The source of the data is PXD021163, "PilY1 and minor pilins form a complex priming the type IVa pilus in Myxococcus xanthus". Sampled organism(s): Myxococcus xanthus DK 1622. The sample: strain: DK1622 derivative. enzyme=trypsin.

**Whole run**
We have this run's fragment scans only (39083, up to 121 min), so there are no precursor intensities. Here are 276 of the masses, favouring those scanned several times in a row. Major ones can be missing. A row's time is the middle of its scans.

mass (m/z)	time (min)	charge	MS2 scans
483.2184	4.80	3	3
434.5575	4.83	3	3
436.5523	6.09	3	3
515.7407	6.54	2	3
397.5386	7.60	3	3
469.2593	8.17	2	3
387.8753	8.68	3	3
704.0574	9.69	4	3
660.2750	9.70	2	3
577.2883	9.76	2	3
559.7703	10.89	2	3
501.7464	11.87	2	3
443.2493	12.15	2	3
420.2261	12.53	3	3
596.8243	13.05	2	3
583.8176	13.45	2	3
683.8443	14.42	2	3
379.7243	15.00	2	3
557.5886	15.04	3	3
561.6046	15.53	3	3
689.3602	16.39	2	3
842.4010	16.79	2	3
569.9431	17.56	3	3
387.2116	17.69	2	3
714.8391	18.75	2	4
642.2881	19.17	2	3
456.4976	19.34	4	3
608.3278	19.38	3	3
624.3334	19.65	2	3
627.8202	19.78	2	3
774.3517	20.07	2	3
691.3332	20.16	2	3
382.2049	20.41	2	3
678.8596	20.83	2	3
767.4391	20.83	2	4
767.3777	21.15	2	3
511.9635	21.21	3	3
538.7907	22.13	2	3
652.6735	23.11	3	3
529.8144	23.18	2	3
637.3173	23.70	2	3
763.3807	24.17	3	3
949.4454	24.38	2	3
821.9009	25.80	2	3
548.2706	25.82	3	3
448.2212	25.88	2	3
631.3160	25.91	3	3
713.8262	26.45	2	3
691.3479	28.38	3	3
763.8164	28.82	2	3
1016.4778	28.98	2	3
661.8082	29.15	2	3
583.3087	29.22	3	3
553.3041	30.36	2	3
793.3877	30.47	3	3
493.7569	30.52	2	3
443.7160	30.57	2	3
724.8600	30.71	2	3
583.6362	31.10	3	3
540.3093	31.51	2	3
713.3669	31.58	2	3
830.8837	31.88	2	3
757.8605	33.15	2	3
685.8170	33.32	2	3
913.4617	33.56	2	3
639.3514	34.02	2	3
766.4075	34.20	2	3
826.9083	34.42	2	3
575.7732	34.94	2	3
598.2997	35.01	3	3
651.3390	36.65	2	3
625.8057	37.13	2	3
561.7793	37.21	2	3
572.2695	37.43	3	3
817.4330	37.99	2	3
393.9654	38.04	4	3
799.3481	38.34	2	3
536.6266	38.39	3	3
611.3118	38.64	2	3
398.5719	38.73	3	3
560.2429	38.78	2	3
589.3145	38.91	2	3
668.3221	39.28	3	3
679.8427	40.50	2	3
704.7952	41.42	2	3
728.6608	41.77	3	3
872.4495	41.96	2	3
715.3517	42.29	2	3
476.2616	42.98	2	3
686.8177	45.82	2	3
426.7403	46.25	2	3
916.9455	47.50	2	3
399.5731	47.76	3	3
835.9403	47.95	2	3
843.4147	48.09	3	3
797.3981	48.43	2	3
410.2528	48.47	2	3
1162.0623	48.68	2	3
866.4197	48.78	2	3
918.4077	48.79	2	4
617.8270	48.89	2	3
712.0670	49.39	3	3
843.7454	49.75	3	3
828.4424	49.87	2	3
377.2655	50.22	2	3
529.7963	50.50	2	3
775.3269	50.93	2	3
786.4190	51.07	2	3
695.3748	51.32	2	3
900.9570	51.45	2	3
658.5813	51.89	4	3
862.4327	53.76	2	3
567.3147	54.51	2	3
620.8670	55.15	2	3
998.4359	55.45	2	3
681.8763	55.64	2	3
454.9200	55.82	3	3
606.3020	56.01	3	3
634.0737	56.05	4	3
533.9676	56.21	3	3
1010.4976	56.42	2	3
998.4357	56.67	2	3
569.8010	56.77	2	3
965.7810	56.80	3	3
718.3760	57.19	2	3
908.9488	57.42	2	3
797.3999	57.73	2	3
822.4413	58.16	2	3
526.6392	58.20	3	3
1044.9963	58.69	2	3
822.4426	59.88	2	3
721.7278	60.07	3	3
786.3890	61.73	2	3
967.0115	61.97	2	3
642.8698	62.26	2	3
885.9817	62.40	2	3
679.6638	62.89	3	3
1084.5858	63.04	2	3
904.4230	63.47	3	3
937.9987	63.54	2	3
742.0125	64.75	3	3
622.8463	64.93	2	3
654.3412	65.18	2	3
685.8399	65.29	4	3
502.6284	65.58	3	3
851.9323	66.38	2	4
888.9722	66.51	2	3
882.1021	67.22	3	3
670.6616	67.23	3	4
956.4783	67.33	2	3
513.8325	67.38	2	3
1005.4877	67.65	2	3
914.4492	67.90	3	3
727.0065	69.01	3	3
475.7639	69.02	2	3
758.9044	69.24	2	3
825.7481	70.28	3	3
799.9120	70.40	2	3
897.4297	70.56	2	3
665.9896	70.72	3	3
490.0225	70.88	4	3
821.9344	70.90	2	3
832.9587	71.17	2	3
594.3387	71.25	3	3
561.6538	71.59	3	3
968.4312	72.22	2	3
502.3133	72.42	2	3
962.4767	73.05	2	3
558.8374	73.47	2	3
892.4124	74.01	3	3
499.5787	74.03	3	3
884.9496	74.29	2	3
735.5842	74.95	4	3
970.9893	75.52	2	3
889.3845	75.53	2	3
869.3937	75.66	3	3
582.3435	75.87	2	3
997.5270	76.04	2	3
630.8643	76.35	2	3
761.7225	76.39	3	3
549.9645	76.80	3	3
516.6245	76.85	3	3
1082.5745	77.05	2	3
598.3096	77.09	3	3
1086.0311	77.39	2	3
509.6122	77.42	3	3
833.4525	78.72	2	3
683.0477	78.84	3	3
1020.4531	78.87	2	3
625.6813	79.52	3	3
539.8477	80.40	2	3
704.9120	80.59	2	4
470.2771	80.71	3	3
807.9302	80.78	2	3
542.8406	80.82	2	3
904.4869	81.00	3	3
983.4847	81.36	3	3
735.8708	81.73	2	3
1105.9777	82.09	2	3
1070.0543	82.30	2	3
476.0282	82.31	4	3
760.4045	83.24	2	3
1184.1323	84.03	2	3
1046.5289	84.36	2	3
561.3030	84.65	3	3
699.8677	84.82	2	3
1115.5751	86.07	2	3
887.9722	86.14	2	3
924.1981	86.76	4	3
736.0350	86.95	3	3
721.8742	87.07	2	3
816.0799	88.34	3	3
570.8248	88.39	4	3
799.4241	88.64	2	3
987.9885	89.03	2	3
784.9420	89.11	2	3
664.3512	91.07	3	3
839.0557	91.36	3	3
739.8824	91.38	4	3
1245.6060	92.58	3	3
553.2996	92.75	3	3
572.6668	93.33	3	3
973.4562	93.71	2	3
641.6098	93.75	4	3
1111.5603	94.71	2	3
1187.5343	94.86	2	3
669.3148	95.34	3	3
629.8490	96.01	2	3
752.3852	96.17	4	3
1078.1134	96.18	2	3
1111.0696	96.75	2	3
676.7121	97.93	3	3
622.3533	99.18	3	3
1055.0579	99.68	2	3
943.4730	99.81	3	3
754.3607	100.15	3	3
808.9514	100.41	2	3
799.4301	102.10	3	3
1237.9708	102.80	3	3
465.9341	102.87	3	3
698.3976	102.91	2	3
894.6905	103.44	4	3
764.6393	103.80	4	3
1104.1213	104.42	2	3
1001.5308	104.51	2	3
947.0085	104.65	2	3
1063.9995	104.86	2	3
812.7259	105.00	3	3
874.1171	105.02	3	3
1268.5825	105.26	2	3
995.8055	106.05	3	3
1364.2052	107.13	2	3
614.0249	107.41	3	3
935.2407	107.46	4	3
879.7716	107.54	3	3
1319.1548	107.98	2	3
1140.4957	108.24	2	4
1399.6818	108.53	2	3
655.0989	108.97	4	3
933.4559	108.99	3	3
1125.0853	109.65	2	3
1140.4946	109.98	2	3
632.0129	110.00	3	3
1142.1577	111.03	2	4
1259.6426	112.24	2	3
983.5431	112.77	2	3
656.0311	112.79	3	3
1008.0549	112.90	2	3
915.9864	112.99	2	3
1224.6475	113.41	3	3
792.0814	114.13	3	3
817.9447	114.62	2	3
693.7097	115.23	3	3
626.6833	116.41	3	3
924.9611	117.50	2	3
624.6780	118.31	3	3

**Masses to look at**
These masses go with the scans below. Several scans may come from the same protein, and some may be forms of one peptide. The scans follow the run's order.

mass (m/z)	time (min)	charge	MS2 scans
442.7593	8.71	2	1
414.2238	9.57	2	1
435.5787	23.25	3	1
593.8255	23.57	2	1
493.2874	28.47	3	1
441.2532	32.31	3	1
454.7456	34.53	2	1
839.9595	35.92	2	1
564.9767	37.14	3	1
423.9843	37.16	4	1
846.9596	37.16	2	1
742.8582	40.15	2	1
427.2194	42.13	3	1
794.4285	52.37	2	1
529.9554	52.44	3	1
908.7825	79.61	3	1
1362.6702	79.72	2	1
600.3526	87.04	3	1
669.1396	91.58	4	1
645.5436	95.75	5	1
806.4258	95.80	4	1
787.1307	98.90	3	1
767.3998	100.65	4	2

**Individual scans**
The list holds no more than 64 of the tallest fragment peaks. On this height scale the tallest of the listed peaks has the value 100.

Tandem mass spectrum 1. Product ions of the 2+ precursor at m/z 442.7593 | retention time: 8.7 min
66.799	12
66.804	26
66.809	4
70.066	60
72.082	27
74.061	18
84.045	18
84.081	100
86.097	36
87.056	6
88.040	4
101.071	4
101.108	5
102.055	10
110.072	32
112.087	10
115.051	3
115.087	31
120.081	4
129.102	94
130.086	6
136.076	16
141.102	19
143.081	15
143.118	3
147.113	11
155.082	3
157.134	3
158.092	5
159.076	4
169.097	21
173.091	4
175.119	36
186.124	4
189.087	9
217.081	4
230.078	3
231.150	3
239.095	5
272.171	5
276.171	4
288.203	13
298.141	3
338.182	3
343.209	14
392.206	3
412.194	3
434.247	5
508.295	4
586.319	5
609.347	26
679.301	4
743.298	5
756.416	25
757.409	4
Best match: KFTVHPR
Confidence: almost certain, 99%
Annotated peaks: y1 at 175.119 | y2 at 272.171 | y4 at 508.295 | y5 at 609.347 | y6 at 756.416 | b2 at 276.171 | y1-NH3 at 158.092 | y3-NH3 at 392.206 | a1 at 101.108 | prec-NH3²⁺ at 434.247 | internal-TVH at 338.182 | imm(P) at 70.066 | imm(V) at 72.082 | imm(T) at 74.061 | imm(K-NH3) at 84.081 | imm(H) at 110.072 | imm(R-NH3) at 112.087 | imm(F) at 120.081

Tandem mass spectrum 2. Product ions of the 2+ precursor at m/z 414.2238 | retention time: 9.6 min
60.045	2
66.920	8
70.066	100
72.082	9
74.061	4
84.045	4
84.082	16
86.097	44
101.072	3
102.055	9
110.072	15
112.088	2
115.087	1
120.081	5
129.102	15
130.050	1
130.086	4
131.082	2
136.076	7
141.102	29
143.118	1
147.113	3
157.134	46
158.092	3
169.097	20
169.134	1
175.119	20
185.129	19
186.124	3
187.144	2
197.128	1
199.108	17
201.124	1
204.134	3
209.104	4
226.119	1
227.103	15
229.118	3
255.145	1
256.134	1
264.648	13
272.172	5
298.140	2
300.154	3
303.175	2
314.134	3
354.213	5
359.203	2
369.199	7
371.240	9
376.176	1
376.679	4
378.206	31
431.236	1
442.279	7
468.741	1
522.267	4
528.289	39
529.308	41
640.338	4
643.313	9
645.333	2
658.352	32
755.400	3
Best match: ALDPQQR
Confidence: highly likely, 85%
Annotated peaks: y1 at 175.119 | y2 at 303.175 | y3 at 431.236 | y4 at 528.289 | y4²⁺ at 264.648 | y5 at 643.313 | b2 at 185.129 | b3 at 300.154 | y1-NH3 at 158.092 | y4-NH3²⁺ at 256.134 | a2 at 157.134 | internal-LD-CO at 201.124 | internal-PQ at 226.119 | internal-LD at 229.118 | imm(P) at 70.066 | imm(Q-NH3) at 84.045 | imm(L/I) at 86.097 | imm(Q) at 101.072 | imm(R-NH3) at 112.088
Probable co-eluting peptide: APESAPVR (2+, m/z 413.72): b2 at 169.097 | b3 at 298.140 | y3 at 371.240 | y4 at 442.279 | y5 at 529.308 | y6 at 658.352 | y7 at 755.400

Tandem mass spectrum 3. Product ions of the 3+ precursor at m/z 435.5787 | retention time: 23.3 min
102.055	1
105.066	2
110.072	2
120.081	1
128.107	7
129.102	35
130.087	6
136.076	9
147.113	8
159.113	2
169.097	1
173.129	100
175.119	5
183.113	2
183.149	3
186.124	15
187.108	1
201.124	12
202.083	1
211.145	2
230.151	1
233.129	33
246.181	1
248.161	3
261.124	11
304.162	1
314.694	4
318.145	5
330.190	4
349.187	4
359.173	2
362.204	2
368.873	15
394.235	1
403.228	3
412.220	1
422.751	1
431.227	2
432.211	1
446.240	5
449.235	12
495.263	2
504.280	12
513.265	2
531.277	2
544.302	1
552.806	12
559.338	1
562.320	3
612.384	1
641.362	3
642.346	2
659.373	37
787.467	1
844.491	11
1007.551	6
Best match: SIPYGKPISNTK
Confidence: almost certain, 99%
Annotated peaks: y1 at 147.113 | y2 at 248.161 | y3 at 362.204 | y4 at 449.235 | y5 at 562.320 | y6 at 659.373 | y6²⁺ at 330.190 | y7 at 787.467 | y7²⁺ at 394.235 | y8 at 844.491 | y8²⁺ at 422.751 | y9 at 1007.551 | y9²⁺ at 504.280 | y10²⁺ at 552.806 | y10³⁺ at 368.873 | b2 at 201.124 | y1-H2O at 129.102 | y1-NH3 at 130.087 | y2-H2O at 230.151 | y4-H2O at 431.227 | y4-NH3 at 432.211 | y6-H2O at 641.362 | y6-NH3 at 642.346 | b2-H2O at 183.113 | a2 at 173.129 | internal-IP-CO at 183.149 | internal-GK at 186.124 | internal-SN at 202.083 | internal-IP at 211.145 | internal-PY-CO at 233.129 | internal-PY at 261.124 | internal-PYG at 318.145 | internal-YGK at 349.187 | internal-PISN at 412.220 | internal-PYGK at 446.240 | internal-PISNT at 513.265 | imm(Y) at 136.076

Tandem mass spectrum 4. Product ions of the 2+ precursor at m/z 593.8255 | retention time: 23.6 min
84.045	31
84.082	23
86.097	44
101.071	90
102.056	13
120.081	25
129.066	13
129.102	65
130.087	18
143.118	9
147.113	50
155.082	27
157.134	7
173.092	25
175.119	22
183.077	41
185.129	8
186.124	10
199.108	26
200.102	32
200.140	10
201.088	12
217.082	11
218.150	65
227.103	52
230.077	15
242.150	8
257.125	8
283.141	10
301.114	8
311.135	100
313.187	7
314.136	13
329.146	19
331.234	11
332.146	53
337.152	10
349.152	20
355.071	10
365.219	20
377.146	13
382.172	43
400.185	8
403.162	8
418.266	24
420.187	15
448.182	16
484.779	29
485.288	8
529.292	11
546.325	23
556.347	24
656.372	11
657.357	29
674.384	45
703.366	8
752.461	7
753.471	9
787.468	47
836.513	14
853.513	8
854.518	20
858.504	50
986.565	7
Best match: EAQALQQSIAK
Confidence: almost certain, 99%
Annotated peaks: y1 at 147.113 | y2 at 218.150 | y3 at 331.234 | y4 at 418.266 | y5 at 546.325 | y6 at 674.384 | y7 at 787.468 | y8 at 858.504 | y9 at 986.565 | b2 at 201.088 | b3 at 329.146 | b4 at 400.185 | y1-H2O at 129.102 | y1-NH3 at 130.087 | y2-H2O at 200.140 | y6-H2O at 656.372 | y6-NH3 at 657.357 | y9-H2O²⁺ at 484.779 | b2-H2O at 183.077 | b3-H2O at 311.135 | b4-H2O at 382.172 | a1 at 102.056 | a2 at 173.092 | internal-AL-CO at 157.134 | internal-AL at 185.129 | internal-AQ at 200.102 | internal-LQ at 242.150 | internal-QQ at 257.125 | internal-QAL at 313.187 | imm(E-H2O) at 84.045 | imm(K-NH3) at 84.082 | imm(L/I) at 86.097 | imm(Q) at 101.071

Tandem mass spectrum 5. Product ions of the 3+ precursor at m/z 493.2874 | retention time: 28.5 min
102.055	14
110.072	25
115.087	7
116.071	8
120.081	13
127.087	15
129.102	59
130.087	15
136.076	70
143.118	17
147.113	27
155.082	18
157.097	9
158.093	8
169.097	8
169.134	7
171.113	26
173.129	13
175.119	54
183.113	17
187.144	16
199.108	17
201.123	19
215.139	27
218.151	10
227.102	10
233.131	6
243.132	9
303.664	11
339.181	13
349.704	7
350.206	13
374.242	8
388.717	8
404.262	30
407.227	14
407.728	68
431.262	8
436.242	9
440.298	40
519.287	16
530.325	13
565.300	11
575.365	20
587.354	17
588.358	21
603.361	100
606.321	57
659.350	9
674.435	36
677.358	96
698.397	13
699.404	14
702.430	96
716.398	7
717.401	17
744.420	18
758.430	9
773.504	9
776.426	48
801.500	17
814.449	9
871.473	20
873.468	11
Best match: RLVAYVVASDTKR
Confidence: almost certain, 99%
Annotated peaks: y1 at 175.119 | y3 at 404.262 | y4 at 519.287 | y5 at 606.321 | y5²⁺ at 303.664 | y6 at 677.358 | y6²⁺ at 339.181 | y7 at 776.426 | y7²⁺ at 388.717 | b4 at 440.298 | b5 at 603.361 | b6 at 702.430 | b7 at 801.500 | y1-NH3 at 158.093 | y6-H2O at 659.350 | b2-NH3²⁺ at 127.087 | a5 at 575.365 | a6 at 674.435 | a7 at 773.504 | internal-VA-CO at 143.118 | internal-VA at 171.113 | imm(Y) at 136.076

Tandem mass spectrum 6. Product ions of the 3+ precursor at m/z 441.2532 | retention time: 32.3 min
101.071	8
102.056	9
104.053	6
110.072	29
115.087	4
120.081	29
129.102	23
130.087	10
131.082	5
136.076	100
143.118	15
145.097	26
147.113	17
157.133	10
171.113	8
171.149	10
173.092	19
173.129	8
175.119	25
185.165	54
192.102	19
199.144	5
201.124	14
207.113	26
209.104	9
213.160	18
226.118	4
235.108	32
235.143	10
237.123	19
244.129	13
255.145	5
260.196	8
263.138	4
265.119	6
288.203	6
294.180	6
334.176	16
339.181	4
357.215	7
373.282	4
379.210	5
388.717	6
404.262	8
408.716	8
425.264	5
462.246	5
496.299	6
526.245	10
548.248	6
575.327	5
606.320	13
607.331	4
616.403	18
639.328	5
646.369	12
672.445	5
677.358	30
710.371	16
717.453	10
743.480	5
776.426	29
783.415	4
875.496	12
Relative to scan 5, this peptide measures about 156.10 Da lighter. The peaks in common include scan 5's y1, y3, y5, y6, y6²⁺, y7 and y7²⁺.
Best match: LVAYVVASDTKR
Confidence: almost certain, 99%
Annotated peaks: y1 at 175.119 | y3 at 404.262 | y5 at 606.320 | y6 at 677.358 | y6²⁺ at 339.181 | y7 at 776.426 | y7²⁺ at 388.717 | y8 at 875.496 | b2 at 213.160 | a2 at 185.165 | internal-VAY at 334.176 | internal-VVAS at 357.215 | imm(Y) at 136.076

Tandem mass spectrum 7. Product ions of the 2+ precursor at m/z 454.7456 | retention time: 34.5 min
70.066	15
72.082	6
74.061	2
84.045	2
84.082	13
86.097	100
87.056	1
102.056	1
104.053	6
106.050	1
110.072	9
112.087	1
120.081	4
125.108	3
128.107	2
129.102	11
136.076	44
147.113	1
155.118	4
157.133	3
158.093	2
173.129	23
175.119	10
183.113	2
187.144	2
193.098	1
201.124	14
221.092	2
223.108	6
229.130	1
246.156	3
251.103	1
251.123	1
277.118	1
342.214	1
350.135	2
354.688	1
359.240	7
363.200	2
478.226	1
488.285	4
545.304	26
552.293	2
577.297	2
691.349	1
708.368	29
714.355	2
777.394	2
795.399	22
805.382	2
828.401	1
Best match: LSYGELAR
Confidence: almost certain, 99%
Annotated peaks: y1 at 175.119 | y2 at 246.156 | y3 at 359.240 | y4 at 488.285 | y5 at 545.304 | y6 at 708.368 | y6²⁺ at 354.688 | y7 at 795.399 | b2 at 201.124 | y1-NH3 at 158.093 | y2-NH3 at 229.130 | y3-NH3 at 342.214 | y7-H2O at 777.394 | b2-H2O at 183.113 | a2 at 173.129 | internal-YG-CO at 193.098 | internal-YG at 221.092 | internal-SY-CO at 223.108 | internal-SY at 251.103 | internal-YGE at 350.135 | imm(E-H2O) at 84.045 | imm(L/I) at 86.097 | imm(E) at 102.056 | imm(R-NH3) at 112.087 | imm(Y) at 136.076

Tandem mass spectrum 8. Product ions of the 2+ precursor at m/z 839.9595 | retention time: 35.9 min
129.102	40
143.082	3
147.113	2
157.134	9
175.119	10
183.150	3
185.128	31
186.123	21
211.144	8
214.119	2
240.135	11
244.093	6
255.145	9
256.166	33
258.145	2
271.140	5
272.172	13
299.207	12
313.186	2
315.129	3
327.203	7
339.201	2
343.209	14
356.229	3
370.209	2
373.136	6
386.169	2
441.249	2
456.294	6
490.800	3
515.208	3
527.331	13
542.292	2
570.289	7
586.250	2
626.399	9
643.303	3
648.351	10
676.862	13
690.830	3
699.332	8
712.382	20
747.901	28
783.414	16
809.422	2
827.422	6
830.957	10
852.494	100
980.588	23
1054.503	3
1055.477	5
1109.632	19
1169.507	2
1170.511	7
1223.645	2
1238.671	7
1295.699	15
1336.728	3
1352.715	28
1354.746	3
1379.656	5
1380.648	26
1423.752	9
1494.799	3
Best match: LAAAGGEEKPEVALAPR
Confidence: almost certain, 99%
Annotated peaks: y1 at 175.119 | y2 at 272.172 | y3 at 343.209 | y4 at 456.294 | y5 at 527.331 | y6 at 626.399 | y8 at 852.494 | y9 at 980.588 | y9²⁺ at 490.800 | y10 at 1109.632 | y11 at 1238.671 | y12 at 1295.699 | y12²⁺ at 648.351 | y13 at 1352.715 | y13²⁺ at 676.862 | y14 at 1423.752 | y14²⁺ at 712.382 | y15 at 1494.799 | y15²⁺ at 747.901 | y16²⁺ at 783.414 | b2 at 185.128 | b3 at 256.166 | b4 at 327.203 | b6 at 441.249 | b7 at 570.289 | b8 at 699.332 | b9 at 827.422 | y2-NH3 at 255.145 | b9-H2O at 809.422 | a2 at 157.134 | a4 at 299.207 | a7 at 542.292 | prec-H2O²⁺ at 830.957 | internal-AA at 143.082 | internal-AAA at 214.119 | internal-EK-H2O at 240.135 | internal-GGE at 244.093 | internal-EK at 258.145 | internal-AAAG at 271.140 | internal-AGGE at 315.129 | internal-GGEE at 373.136

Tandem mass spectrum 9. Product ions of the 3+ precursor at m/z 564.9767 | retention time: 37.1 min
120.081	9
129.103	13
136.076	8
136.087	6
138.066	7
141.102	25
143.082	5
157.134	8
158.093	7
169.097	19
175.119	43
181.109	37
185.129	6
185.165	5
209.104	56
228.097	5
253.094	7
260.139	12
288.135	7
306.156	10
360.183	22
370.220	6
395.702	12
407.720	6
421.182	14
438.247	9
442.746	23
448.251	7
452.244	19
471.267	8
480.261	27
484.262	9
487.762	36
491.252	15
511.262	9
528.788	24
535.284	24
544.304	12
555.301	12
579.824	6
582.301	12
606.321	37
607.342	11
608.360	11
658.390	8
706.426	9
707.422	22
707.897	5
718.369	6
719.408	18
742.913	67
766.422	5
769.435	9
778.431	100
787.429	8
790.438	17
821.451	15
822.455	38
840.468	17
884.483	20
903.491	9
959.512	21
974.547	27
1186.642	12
Best match: HAAARPDALALASSSVR
Confidence: almost certain, 99%
Annotated peaks: y1 at 175.119 | y4 at 448.251 | y5 at 535.284 | y6 at 606.321 | y7 at 719.408 | y8 at 790.438 | y12 at 1186.642 | y15²⁺ at 742.913 | y16²⁺ at 778.431 | b2 at 209.104 | b7²⁺ at 360.183 | b8²⁺ at 395.702 | b9²⁺ at 452.244 | b10²⁺ at 487.762 | b11²⁺ at 544.304 | b12²⁺ at 579.824 | y1-NH3 at 158.093 | a2 at 181.109 | internal-AA at 143.082 | internal-AL-CO at 157.134 | internal-AL at 185.129 | internal-AAAR at 370.220

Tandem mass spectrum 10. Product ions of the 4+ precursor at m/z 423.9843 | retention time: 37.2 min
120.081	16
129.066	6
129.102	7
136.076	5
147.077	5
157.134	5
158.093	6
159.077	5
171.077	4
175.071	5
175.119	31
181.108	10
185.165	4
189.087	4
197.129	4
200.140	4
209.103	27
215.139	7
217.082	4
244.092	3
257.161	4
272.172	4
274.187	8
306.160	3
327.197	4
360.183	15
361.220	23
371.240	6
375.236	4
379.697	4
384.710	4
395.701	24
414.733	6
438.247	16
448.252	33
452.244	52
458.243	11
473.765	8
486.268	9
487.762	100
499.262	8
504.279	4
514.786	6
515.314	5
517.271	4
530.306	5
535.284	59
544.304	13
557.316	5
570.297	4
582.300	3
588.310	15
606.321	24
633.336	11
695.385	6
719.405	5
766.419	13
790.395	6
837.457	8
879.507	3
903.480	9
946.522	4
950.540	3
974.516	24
Same neutral mass as scan 9, at another charge and at about the same time. The peaks in common include scan 9's b9²⁺, b10²⁺, b11²⁺, y1, y4, y5, y6 and y7.
Best match: HAAARPDALALASSSVR
Confidence: almost certain, 99%
Annotated peaks: y1 at 175.119 | y2 at 274.187 | y3 at 361.220 | y4 at 448.252 | y5 at 535.284 | y6 at 606.321 | y7 at 719.405 | b2 at 209.103 | b7²⁺ at 360.183 | b8 at 790.395 | b8²⁺ at 395.701 | b9 at 903.480 | b9²⁺ at 452.244 | b10 at 974.516 | b10²⁺ at 487.762 | b11²⁺ at 544.304 | y1-NH3 at 158.093 | y2-NH3 at 257.161 | y5-H2O at 517.271 | y6-H2O at 588.310 | a2 at 181.108 | a10 at 946.522 | internal-SS-CO at 147.077 | internal-AS at 159.077 | internal-SS at 175.071

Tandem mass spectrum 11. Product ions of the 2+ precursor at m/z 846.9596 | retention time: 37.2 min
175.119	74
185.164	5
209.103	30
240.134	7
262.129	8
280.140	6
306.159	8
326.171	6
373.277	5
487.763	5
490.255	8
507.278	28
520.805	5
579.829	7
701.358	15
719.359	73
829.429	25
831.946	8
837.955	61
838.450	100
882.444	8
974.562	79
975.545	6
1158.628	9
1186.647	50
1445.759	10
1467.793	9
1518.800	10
The same neutral mass as scan 10, in a different charge state and at about the same time. Recurring here: scan 10's b2, b10²⁺ and y1.
Best match: HAAARPDALALASSSVR
Confidence: highly likely, 90%
Annotated peaks: y1 at 175.119 | y10 at 974.562 | y12 at 1186.647 | b2 at 209.103 | b3 at 280.140 | b5 at 507.278 | b7 at 719.359 | b10²⁺ at 487.763 | b12 at 1158.628 | b16 at 1518.800 | y15-NH3 at 1467.793 | b3-H2O at 262.129 | b5-NH3 at 490.255 | prec-H2O²⁺ at 837.955 | prec-NH3²⁺ at 838.450

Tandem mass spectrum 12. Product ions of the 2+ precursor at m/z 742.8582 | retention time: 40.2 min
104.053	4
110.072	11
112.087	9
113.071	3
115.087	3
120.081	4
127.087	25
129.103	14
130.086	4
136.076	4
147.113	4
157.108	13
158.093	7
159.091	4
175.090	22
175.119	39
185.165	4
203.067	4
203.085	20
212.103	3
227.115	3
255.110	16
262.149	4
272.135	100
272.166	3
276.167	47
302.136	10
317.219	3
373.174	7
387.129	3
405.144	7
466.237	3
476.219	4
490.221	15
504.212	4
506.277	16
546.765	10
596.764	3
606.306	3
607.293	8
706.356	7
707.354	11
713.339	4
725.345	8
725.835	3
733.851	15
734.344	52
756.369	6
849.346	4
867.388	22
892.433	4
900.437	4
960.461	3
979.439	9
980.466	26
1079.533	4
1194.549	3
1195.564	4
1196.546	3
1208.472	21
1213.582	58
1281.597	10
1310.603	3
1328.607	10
Best match: RDPSHWAELMSR
Confidence: almost certain, 99%
Annotated peaks: y1 at 175.119 | y2 at 262.149 | y4 at 506.277 | y6 at 706.356 | y7 at 892.433 | y10 at 1213.582 | y10²⁺ at 607.293 | y11 at 1328.607 | b2 at 272.135 | b8 at 979.439 | b8²⁺ at 490.221 | b9²⁺ at 546.765 | b11 at 1310.603 | y1-H2O at 157.108 | y1-NH3 at 158.093 | y10-H2O at 1195.564 | y10-NH3 at 1196.546 | b2-NH3 at 255.110 | prec-H2O²⁺ at 733.851 | prec-NH3²⁺ at 734.344 | imm(M) at 104.053 | imm(H) at 110.072 | imm(R-NH3) at 112.087 | imm(W) at 159.091

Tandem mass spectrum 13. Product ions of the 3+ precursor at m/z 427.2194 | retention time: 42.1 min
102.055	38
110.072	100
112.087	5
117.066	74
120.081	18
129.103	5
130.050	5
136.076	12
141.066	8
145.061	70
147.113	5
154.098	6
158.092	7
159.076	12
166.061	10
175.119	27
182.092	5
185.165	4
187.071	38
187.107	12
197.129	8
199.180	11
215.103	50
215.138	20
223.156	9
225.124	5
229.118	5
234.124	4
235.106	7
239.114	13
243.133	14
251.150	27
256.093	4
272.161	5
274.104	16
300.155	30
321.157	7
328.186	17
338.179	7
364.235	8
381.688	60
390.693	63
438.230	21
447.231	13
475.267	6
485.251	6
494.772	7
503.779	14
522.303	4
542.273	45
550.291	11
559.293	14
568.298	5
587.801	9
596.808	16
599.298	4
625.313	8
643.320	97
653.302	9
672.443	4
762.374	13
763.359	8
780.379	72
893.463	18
Best match: SGELLHTGFYR
Confidence: almost certain, 99%
Annotated peaks: y1 at 175.119 | y2 at 338.179 | y3 at 485.251 | y4 at 542.273 | y5 at 643.320 | y6 at 780.379 | y6²⁺ at 390.693 | y7 at 893.463 | y7²⁺ at 447.231 | y8²⁺ at 503.779 | y9²⁺ at 568.298 | y10²⁺ at 596.808 | b2 at 145.061 | b3 at 274.104 | y1-NH3 at 158.092 | y2-NH3 at 321.157 | y5-H2O at 625.313 | y6-H2O at 762.374 | y6-NH3 at 763.359 | y6-H2O²⁺ at 381.688 | y7-H2O²⁺ at 438.230 | y8-H2O²⁺ at 494.772 | y9-H2O²⁺ at 559.293 | y10-H2O²⁺ at 587.801 | b3-H2O at 256.093 | a2 at 117.066 | internal-TG-H2O at 141.066 | internal-TG at 159.076 | internal-GE at 187.071 | internal-EL-CO at 215.138 | internal-LH-CO at 223.156 | internal-EL-H2O at 225.124 | internal-HT at 239.114 | internal-EL at 243.133 | internal-LH at 251.150 | internal-GEL at 300.155 | internal-LLH at 364.235 | imm(E) at 102.055 | imm(H) at 110.072 | imm(R-NH3) at 112.087 | imm(F) at 120.081 | imm(Y) at 136.076

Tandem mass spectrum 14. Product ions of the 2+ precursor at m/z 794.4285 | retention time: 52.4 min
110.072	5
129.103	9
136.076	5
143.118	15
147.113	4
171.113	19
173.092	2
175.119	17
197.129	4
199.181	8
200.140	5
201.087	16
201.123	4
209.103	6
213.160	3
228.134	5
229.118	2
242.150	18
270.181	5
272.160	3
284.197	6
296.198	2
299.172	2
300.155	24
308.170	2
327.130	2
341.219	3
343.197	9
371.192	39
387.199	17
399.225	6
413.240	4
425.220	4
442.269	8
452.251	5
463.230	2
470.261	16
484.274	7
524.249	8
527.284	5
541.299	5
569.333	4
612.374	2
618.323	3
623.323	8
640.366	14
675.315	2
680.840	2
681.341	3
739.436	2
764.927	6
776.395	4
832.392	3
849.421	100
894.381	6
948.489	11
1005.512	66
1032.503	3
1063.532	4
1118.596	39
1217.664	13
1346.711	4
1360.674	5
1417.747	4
Best match: AVAEVLGVPEVHPDR
Confidence: almost certain, 99%
Annotated peaks: y1 at 175.119 | y3 at 387.199 | y5 at 623.323 | y7 at 849.421 | y8 at 948.489 | y9 at 1005.512 | y10 at 1118.596 | y11 at 1217.664 | y12 at 1346.711 | y13 at 1417.747 | b2 at 171.113 | b3 at 242.150 | b4 at 371.192 | b5 at 470.261 | b7 at 640.366 | b8 at 739.436 | y7-NH3 at 832.392 | b5-H2O at 452.251 | a2 at 143.118 | a4 at 343.197 | a5 at 442.269 | a7 at 612.374 | internal-AE-CO at 173.092 | internal-VP at 197.129 | internal-AE at 201.087 | internal-EV-CO at 201.123 | internal-VL at 213.160 | internal-EV at 229.118 | internal-VLG at 270.181 | internal-VAE at 300.155 | internal-VAEV at 399.225 | internal-AEVL at 413.240 | internal-PEVH at 463.230 | imm(H) at 110.072

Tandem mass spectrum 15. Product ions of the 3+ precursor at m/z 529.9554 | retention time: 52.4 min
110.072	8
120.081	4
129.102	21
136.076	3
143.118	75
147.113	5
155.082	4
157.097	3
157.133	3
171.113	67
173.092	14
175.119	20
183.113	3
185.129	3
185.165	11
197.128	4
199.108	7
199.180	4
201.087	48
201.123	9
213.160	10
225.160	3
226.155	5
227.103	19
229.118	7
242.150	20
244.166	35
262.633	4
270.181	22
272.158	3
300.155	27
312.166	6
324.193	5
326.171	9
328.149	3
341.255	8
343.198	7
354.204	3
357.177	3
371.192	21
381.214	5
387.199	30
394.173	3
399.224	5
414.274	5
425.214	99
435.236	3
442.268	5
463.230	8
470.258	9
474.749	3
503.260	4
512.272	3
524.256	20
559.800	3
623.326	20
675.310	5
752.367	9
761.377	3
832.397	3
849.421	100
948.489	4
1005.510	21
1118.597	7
The same neutral mass as scan 14, in a different charge state and at about the same time. The peaks in common include scan 14's b5, y1, y3, y5, y7, y8, y9 and y10.
Best match: AVAEVLGVPEVHPDR
Confidence: almost certain, 99%
Annotated peaks: y1 at 175.119 | y3 at 387.199 | y4 at 524.256 | y4²⁺ at 262.633 | y5 at 623.326 | y5²⁺ at 312.166 | y6 at 752.367 | y7 at 849.421 | y7²⁺ at 425.214 | y8 at 948.489 | y8²⁺ at 474.749 | y9 at 1005.510 | y9²⁺ at 503.260 | y10 at 1118.597 | y10²⁺ at 559.800 | b2 at 171.113 | b3 at 242.150 | b4 at 371.192 | b5 at 470.258 | y7-NH3 at 832.397 | a2 at 143.118 | a4 at 343.198 | a5 at 442.268 | internal-GV-CO at 129.102 | internal-GV at 157.097 | internal-AE-CO at 173.092 | internal-VL-CO at 185.165 | internal-VP at 197.128 | internal-PE-CO at 199.108 | internal-AE at 201.087 | internal-EV-CO at 201.123 | internal-VL at 213.160 | internal-PE at 227.103 | internal-EV at 229.118 | internal-VLG at 270.181 | internal-VAE at 300.155 | internal-VPE at 326.171 | internal-VAEV at 399.224 | internal-PEVH at 463.230 | internal-PEVHPD at 675.310 | imm(H) at 110.072

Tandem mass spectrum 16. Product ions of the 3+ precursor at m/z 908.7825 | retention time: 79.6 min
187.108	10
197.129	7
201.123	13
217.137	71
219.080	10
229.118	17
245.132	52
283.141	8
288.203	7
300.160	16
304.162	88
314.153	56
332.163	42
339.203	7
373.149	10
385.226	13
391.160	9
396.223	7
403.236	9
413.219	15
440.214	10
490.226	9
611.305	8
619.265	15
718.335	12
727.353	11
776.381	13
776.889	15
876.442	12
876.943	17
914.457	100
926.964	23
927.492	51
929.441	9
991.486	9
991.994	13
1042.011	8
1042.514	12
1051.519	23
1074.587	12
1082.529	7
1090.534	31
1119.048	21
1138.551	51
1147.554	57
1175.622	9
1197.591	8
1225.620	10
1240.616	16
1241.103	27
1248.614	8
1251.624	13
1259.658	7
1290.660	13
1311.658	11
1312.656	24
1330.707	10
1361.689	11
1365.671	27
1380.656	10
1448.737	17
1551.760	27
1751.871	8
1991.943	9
Best match: LMSVGGPTETSLWNISHPVVEADER
Confidence: almost certain, 99%
Annotated peaks: y2 at 304.162 | y4 at 490.226 | y5 at 619.265 | y6 at 718.335 | y8 at 914.457 | y9 at 1051.519 | y10 at 1138.551 | y11 at 1251.624 | y12 at 1365.671 | y13 at 1551.760 | y13²⁺ at 776.381 | y15 at 1751.871 | y15²⁺ at 876.442 | y16²⁺ at 926.964 | y17²⁺ at 991.486 | y18²⁺ at 1042.011 | y19²⁺ at 1090.534 | y20²⁺ at 1119.048 | y21²⁺ at 1147.554 | y23²⁺ at 1240.616 | b2 at 245.132 | b3 at 332.163 | b3-H2O at 314.153 | b4-H2O at 413.219 | a2 at 217.137 | internal-SV at 187.108 | internal-PV at 197.129 | internal-SL at 201.123 | internal-MS at 219.080 | internal-VE at 229.118 | internal-PVVEAD at 611.305 | y13²⁺ 13C at 776.889 | y15²⁺ 13C at 876.943 | y17²⁺ 13C at 991.994 | y18²⁺ 13C at 1042.514

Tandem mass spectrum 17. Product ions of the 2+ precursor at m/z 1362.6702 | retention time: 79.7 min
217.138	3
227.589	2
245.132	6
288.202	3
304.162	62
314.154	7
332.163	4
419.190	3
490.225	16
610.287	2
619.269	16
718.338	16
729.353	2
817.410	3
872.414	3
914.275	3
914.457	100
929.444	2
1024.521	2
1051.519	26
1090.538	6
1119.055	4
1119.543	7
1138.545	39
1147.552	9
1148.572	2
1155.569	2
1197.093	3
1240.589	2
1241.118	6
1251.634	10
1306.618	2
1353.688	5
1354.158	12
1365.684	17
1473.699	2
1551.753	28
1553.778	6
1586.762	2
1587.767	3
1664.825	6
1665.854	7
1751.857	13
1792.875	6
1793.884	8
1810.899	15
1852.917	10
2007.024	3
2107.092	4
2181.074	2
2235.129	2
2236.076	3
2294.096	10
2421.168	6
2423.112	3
The same neutral mass as scan 16, in a different charge state and at about the same time. The peaks in common include that scan's y11, y12, y13, y15, y19²⁺, y20²⁺, y21²⁺ and y23²⁺.
Best match: LMSVGGPTETSLWNISHPVVEADER
Confidence: almost certain, 99%
Annotated peaks: y2 at 304.162 | y3 at 419.190 | y4 at 490.225 | y5 at 619.269 | y6 at 718.338 | y7 at 817.410 | y8 at 914.457 | y9 at 1051.519 | y10 at 1138.545 | y11 at 1251.634 | y12 at 1365.684 | y13 at 1551.753 | y14 at 1664.825 | y15 at 1751.857 | y16 at 1852.917 | y19²⁺ at 1090.538 | y20²⁺ at 1119.055 | y21 at 2294.096 | y21²⁺ at 1147.552 | y22²⁺ at 1197.093 | y23²⁺ at 1240.589 | b2 at 245.132 | b3 at 332.163 | b9 at 872.414 | b14 at 1473.699 | b15 at 1586.762 | b17 at 1810.899 | b19 at 2007.024 | b21 at 2235.129 | b23 at 2421.168 | b3-H2O at 314.154 | b12-H2O at 1155.569 | b17-H2O at 1792.875 | b17-NH3 at 1793.884 | a2 at 217.138 | prec-H2O²⁺ at 1353.688 | prec-NH3²⁺ at 1354.158 | b15 13C at 1587.767

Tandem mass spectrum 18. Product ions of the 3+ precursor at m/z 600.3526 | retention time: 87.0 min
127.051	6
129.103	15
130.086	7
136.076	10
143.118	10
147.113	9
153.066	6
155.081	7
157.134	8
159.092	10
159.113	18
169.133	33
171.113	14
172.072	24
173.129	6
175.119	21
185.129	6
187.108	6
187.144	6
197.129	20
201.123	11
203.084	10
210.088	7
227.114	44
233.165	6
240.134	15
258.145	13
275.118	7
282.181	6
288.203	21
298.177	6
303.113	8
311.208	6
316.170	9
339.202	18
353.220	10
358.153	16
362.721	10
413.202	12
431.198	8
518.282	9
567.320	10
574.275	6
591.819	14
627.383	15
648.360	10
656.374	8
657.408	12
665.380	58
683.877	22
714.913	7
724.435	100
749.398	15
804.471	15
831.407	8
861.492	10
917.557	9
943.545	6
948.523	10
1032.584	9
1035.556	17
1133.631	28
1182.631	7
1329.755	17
Best match: LGLSVPVTDLFGRPTVK
Confidence: highly likely, 95%
Annotated peaks: y1 at 147.113 | y6 at 657.408 | y7 at 804.471 | y8 at 917.557 | y9 at 1032.584 | y10 at 1133.631 | y10²⁺ at 567.320 | y12 at 1329.755 | y12²⁺ at 665.380 | y13²⁺ at 714.913 | b2 at 171.113 | y1-H2O at 129.103 | y1-NH3 at 130.086 | y12-H2O²⁺ at 656.374 | b4-H2O at 353.220 | a2 at 143.118 | internal-GLS-H2O at 240.134 | internal-GLS at 258.145 | internal-PVT at 298.177 | internal-PVTD at 413.202
Probable co-eluting peptide: GGGMMALFSSHPPLELR (3+, m/z 600.63): b3 at 172.072 | y1 at 175.119 | y2 at 288.203 | b4 at 303.113 | y5 at 627.383 | y6 at 724.435 | y7 at 861.492 | y8 at 948.523 | y9 at 1035.556 | y10 at 1182.631

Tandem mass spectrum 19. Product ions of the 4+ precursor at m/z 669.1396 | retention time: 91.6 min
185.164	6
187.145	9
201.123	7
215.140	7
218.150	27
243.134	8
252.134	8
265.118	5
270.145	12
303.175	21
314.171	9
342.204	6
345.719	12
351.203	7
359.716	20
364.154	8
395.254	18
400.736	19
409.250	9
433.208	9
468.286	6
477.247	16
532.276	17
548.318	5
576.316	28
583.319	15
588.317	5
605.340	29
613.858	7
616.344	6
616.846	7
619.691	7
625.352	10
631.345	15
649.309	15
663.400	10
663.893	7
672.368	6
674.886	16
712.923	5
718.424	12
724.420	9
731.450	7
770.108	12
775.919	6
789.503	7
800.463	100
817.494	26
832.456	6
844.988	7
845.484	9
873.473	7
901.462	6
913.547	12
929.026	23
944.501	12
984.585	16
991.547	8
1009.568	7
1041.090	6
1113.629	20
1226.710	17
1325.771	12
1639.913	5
Best match: KLPEHLVPATYVVLEALPLTRN[+0.9840]AK
Confidence: almost certain, 98%
Annotated peaks: y2 at 218.150 | y7 at 800.463 | y7²⁺ at 400.736 | y8 at 913.547 | y9 at 984.585 | y10 at 1113.629 | y11 at 1226.710 | y11²⁺ at 613.858 | y12 at 1325.771 | y12²⁺ at 663.400 | y13²⁺ at 712.923 | y15²⁺ at 844.988 | y17²⁺ at 929.026 | y17³⁺ at 619.691 | b4 at 468.286 | b5 at 605.340 | b5²⁺ at 303.175 | b6 at 718.424 | b6²⁺ at 359.716 | b7 at 817.494 | b7²⁺ at 409.250 | b11²⁺ at 625.352 | b12²⁺ at 674.886 | b13²⁺ at 724.420 | b15²⁺ at 845.484 | y2-NH3 at 201.123 | y10-H2O²⁺ at 548.318 | b5-NH3 at 588.317 | b6-NH3²⁺ at 351.203 | b11-H2O²⁺ at 616.344 | a7 at 789.503 | internal-LT-CO at 187.145 | internal-LT at 215.140 | internal-LE at 243.134 | internal-PAT-H2O at 252.134 | internal-TY at 265.118 | internal-PAT at 270.145 | internal-LEA at 314.171 | internal-VLE at 342.204 | internal-PATY at 433.208 | internal-LPEH at 477.247 | internal-PATYV at 532.276 | internal-PEHLV at 576.316 | internal-PLTRN[+0.9840] at 583.319 | internal-PATYVV at 631.345 | b11-H2O²⁺ 13C at 616.846

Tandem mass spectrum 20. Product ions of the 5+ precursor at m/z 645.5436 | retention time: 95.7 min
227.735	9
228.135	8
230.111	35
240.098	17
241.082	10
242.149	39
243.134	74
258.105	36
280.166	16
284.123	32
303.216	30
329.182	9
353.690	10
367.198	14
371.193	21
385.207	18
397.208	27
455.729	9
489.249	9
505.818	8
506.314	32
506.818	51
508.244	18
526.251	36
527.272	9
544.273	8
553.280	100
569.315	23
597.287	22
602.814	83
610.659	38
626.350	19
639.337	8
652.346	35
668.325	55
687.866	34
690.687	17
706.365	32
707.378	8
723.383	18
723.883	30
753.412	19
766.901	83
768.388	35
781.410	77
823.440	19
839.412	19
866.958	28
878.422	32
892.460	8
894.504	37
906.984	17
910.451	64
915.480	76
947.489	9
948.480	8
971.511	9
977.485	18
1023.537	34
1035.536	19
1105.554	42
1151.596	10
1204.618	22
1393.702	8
Best match: IEPGEIEAALLQEPSISAAVVGAVGDHHEKR with an M+1 precursor
Confidence: almost certain, 98%
Annotated peaks: y2 at 303.216 | y4 at 569.315 | y5²⁺ at 353.690 | y7 at 878.422 | y8 at 977.485 | y8²⁺ at 489.249 | y10 at 1105.554 | y10²⁺ at 553.280 | y11 at 1204.618 | y11²⁺ at 602.814 | y12²⁺ at 652.346 | y13²⁺ at 687.866 | y14²⁺ at 723.383 | y15²⁺ at 766.901 | y16²⁺ at 823.440 | y17²⁺ at 866.958 | y18²⁺ at 915.480 | y18³⁺ at 610.659 | b2 at 243.134 | b4 at 397.208 | b5 at 526.251 | b6 at 639.337 | b8 at 839.412 | b9 at 910.451 | b10 at 1023.537 | y10-H2O²⁺ at 544.273 | b5-H2O at 508.244 | internal-VGA at 228.135 | internal-SAA at 230.111 | internal-LQ at 242.149 | internal-EPG at 284.123 | internal-SAAV at 329.182 | internal-LQE at 371.193 | internal-IEAA at 385.207 | internal-PGEIEA at 597.287 | y14²⁺ 13C at 723.883

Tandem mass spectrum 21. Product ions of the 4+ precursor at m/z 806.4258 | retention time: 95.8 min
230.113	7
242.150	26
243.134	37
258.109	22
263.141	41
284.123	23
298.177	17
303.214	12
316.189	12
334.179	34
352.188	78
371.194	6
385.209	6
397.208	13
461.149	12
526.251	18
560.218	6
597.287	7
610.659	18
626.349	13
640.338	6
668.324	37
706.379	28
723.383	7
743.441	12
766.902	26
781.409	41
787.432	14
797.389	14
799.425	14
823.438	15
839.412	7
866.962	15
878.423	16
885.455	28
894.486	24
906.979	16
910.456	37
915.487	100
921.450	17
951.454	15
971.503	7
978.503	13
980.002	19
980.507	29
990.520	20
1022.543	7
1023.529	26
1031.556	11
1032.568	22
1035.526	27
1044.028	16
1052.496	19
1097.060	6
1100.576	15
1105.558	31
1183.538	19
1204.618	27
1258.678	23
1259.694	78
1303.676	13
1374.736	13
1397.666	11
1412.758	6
Best match: IEPGEIEAALLQEPSISAAVVGAVGDHHEKR
Confidence: almost certain, 99%
Annotated peaks: y2 at 303.214 | y5 at 706.379 | y7 at 878.423 | y10 at 1105.558 | y11 at 1204.618 | y12 at 1303.676 | y13 at 1374.736 | y14²⁺ at 723.383 | y15²⁺ at 766.902 | y16²⁺ at 823.438 | y17²⁺ at 866.962 | y18²⁺ at 915.487 | y18³⁺ at 610.659 | y19²⁺ at 980.002 | y20²⁺ at 1044.028 | y21²⁺ at 1100.576 | b2 at 243.134 | b4 at 397.208 | b5 at 526.251 | b8 at 839.412 | b9 at 910.456 | b10 at 1023.529 | y18-NH3²⁺ at 906.979 | y19-NH3²⁺ at 971.503 | y20-NH3²⁺ at 1035.526 | internal-SAA at 230.113 | internal-LQ at 242.150 | internal-QE at 258.109 | internal-EPG at 284.123 | internal-PSI at 298.177 | internal-LQE at 371.194 | internal-IEAA at 385.209 | internal-PGEIEA at 597.287 | y19²⁺ 13C at 980.507

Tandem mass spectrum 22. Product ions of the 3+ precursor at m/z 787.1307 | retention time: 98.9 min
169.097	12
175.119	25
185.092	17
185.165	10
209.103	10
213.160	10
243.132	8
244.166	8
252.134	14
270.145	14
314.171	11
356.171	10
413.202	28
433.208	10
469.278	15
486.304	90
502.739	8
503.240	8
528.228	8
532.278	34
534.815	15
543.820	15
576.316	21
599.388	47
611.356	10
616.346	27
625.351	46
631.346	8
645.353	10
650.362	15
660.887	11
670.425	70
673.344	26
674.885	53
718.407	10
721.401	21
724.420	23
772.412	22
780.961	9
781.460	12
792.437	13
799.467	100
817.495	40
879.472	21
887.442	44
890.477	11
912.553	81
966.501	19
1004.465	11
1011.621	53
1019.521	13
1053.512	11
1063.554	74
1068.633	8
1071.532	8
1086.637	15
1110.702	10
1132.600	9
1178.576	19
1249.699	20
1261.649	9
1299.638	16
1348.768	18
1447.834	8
Compared with scan 19, this peptide measures about 314.16 Da lighter. The peaks in common include that scan's b7, b11²⁺, b12²⁺ and b13²⁺. Moved by the same mass: scan 19's y7 to 486.304 (y4 here), y8 to 599.388 (y5 here), y9 to 670.425 (y6 here), y10 to 799.467 (y7 here), y11 to 912.553 (y8 here).
Best match: KLPEHLVPATYVVLEALPLTR
Confidence: almost certain, 99%
Annotated peaks: y1 at 175.119 | y4 at 486.304 | y5 at 599.388 | y6 at 670.425 | y7 at 799.467 | y8 at 912.553 | y9 at 1011.621 | b7 at 817.495 | b10 at 1086.637 | b10²⁺ at 543.820 | b11 at 1249.699 | b11²⁺ at 625.351 | b12 at 1348.768 | b12²⁺ at 674.885 | b13 at 1447.834 | b13²⁺ at 724.420 | b14²⁺ at 780.961 | y4-NH3 at 469.278 | b10-H2O²⁺ at 534.815 | b11-H2O²⁺ at 616.346 | prec-NH3³⁺ at 781.460 | internal-PA at 169.097 | internal-LV-CO at 185.165 | internal-LV at 213.160 | internal-LE at 243.132 | internal-PAT-H2O at 252.134 | internal-PAT at 270.145 | internal-LEA at 314.171 | internal-PATY at 433.208 | internal-PATYV at 532.278 | internal-PEHLV at 576.316 | internal-PATYVV at 631.346
Probable co-eluting peptide: HAFFGIVDPSLDPSSAASQFLR (3+, m/z 788.07): b2 at 209.103 | b3 at 356.171 | b4 at 503.240 | y5 at 650.362 | b6 at 673.344 | y6 at 721.401 | b7 at 772.412 | y7 at 792.437 | y8 at 879.472 | b8 at 887.442 | y9 at 966.501 | y10 at 1063.554 | b10 at 1071.532 | y11 at 1178.576 | b12 at 1299.638

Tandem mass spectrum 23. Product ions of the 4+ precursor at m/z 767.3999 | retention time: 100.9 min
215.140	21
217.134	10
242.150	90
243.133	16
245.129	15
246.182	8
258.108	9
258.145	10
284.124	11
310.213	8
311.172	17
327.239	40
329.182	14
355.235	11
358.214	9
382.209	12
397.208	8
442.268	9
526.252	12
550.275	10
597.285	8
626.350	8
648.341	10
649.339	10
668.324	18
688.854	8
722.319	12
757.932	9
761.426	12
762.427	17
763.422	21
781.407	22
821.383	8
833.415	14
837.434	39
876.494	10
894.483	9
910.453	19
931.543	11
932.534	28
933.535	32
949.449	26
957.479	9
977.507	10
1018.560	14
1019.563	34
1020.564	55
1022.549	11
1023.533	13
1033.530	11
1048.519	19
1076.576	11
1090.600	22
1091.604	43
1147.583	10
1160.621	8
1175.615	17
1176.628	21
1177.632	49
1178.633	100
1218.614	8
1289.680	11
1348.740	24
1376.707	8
Relative to scan 21, this peptide measures about 156.10 Da lighter. Shared peaks include scan 21's b2, b4, b5, b9 and b10. Moved by the same mass: that scan's y5 to 550.275 (y4 here), y7 to 722.319 (y6 here), y10 to 949.449 (y9 here), y11 to 1048.519 (y10 here), y12 to 1147.583 (y11 here).
Best match: IEPGEIEAALLQEPSISAAVVGAVGDHHEK
Confidence: almost certain, 99%
Annotated peaks: y4 at 550.275 | y6 at 722.319 | y7 at 821.383 | y9 at 949.449 | y10 at 1048.519 | y11 at 1147.583 | y12 at 1218.614 | y13 at 1289.680 | y14 at 1376.707 | y14²⁺ at 688.854 | y17²⁺ at 837.434 | b2 at 243.133 | b4 at 397.208 | b5 at 526.252 | b9 at 910.453 | b10 at 1023.533 | y2-H2O at 258.145 | y19-NH3²⁺ at 957.479 | a2 at 215.140 | internal-EPG at 284.124 | internal-SAAV at 329.182 | internal-PGEIEA at 597.285
Probable co-eluting peptide: LAGLSASGILC[+57.0215]ELVK (2+, m/z 765.93): b3 at 242.150 | y2 at 246.182 | b4 at 355.235 | b5 at 442.268 | y5 at 648.341 | y6 at 761.426 | y9 at 1018.560 | y11 at 1176.628

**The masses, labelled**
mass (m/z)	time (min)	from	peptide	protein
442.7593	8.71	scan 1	KFTVHPR	Non-ribosomal peptide synthase/polyketide synthase (Q1D4E9)
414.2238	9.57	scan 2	ALDPQQR	Non-ribosomal peptide synthase/polyketide synthase (Q1D4E9)
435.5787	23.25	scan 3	SIPYGKPISNTK	Non-ribosomal peptide synthase/polyketide synthase (Q1D4E9)
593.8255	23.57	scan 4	EAQALQQSIAK	Non-ribosomal peptide synthase/polyketide synthase (Q1D4E9)
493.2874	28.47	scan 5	RLVAYVVASDTKR	Non-ribosomal peptide synthase/polyketide synthase (Q1D4E9)
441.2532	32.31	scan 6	LVAYVVASDTKR	Non-ribosomal peptide synthase/polyketide synthase (Q1D4E9)
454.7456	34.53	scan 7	LSYGELAR	Non-ribosomal peptide synthase/polyketide synthase (Q1D4E9)
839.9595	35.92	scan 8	LAAAGGEEKPEVALAPR	Non-ribosomal peptide synthase/polyketide synthase (Q1D4E9)
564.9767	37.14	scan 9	HAAARPDALALASSSVR	Non-ribosomal peptide synthase/polyketide synthase (Q1D4E9)
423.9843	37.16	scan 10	HAAARPDALALASSSVR	Non-ribosomal peptide synthase/polyketide synthase (Q1D4E9)
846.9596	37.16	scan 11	HAAARPDALALASSSVR	Non-ribosomal peptide synthase/polyketide synthase (Q1D4E9)
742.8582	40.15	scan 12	RDPSHWAELMSR	Non-ribosomal peptide synthase/polyketide synthase (Q1D4E9)
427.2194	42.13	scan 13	SGELLHTGFYR	Non-ribosomal peptide synthase/polyketide synthase (Q1D4E9)
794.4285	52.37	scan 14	AVAEVLGVPEVHPDR	Non-ribosomal peptide synthase/polyketide synthase (Q1D4E9)
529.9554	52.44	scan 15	AVAEVLGVPEVHPDR	Non-ribosomal peptide synthase/polyketide synthase (Q1D4E9)
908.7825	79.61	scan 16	LMSVGGPTETSLWNISHPVVEADER	Non-ribosomal peptide synthase/polyketide synthase (Q1D4E9)
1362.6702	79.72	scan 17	LMSVGGPTETSLWNISHPVVEADER	Non-ribosomal peptide synthase/polyketide synthase (Q1D4E9)
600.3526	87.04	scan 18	LGLSVPVTDLFGRPTVK	Non-ribosomal peptide synthase/polyketide synthase (Q1D4E9)
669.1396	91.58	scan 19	KLPEHLVPATYVVLEALPLTRN[+0.9840]AK	Non-ribosomal peptide synthase/polyketide synthase (Q1D4E9)
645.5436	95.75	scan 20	IEPGEIEAALLQEPSISAAVVGAVGDHHEKR with an M+1 precursor	Non-ribosomal peptide synthase/polyketide synthase (Q1D4E9)
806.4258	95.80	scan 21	IEPGEIEAALLQEPSISAAVVGAVGDHHEKR	Non-ribosomal peptide synthase/polyketide synthase (Q1D4E9)
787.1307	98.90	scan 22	KLPEHLVPATYVVLEALPLTR	Non-ribosomal peptide synthase/polyketide synthase (Q1D4E9)
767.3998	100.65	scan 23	IEPGEIEAALLQEPSISAAVVGAVGDHHEK	Non-ribosomal peptide synthase/polyketide synthase (Q1D4E9)

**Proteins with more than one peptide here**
- Scans 1, 2, 3, 4, 5, 6, 7, 8, 9, 10, 11, 12, 13, 14, 15, 16, 17, 18, 19, 20, 21, 22 and 23: 18 peptides of Non-ribosomal peptide synthase/polyketide synthase (MXAN_4299, Q1D4E9). These scans cover residues 535-570, 756-767, 825-849, 852-863, 902-908, 945-987, 1001-1024, 1056-1081, 1104-1120, 1126-1142 and 1233-1239 of its 2973 residues.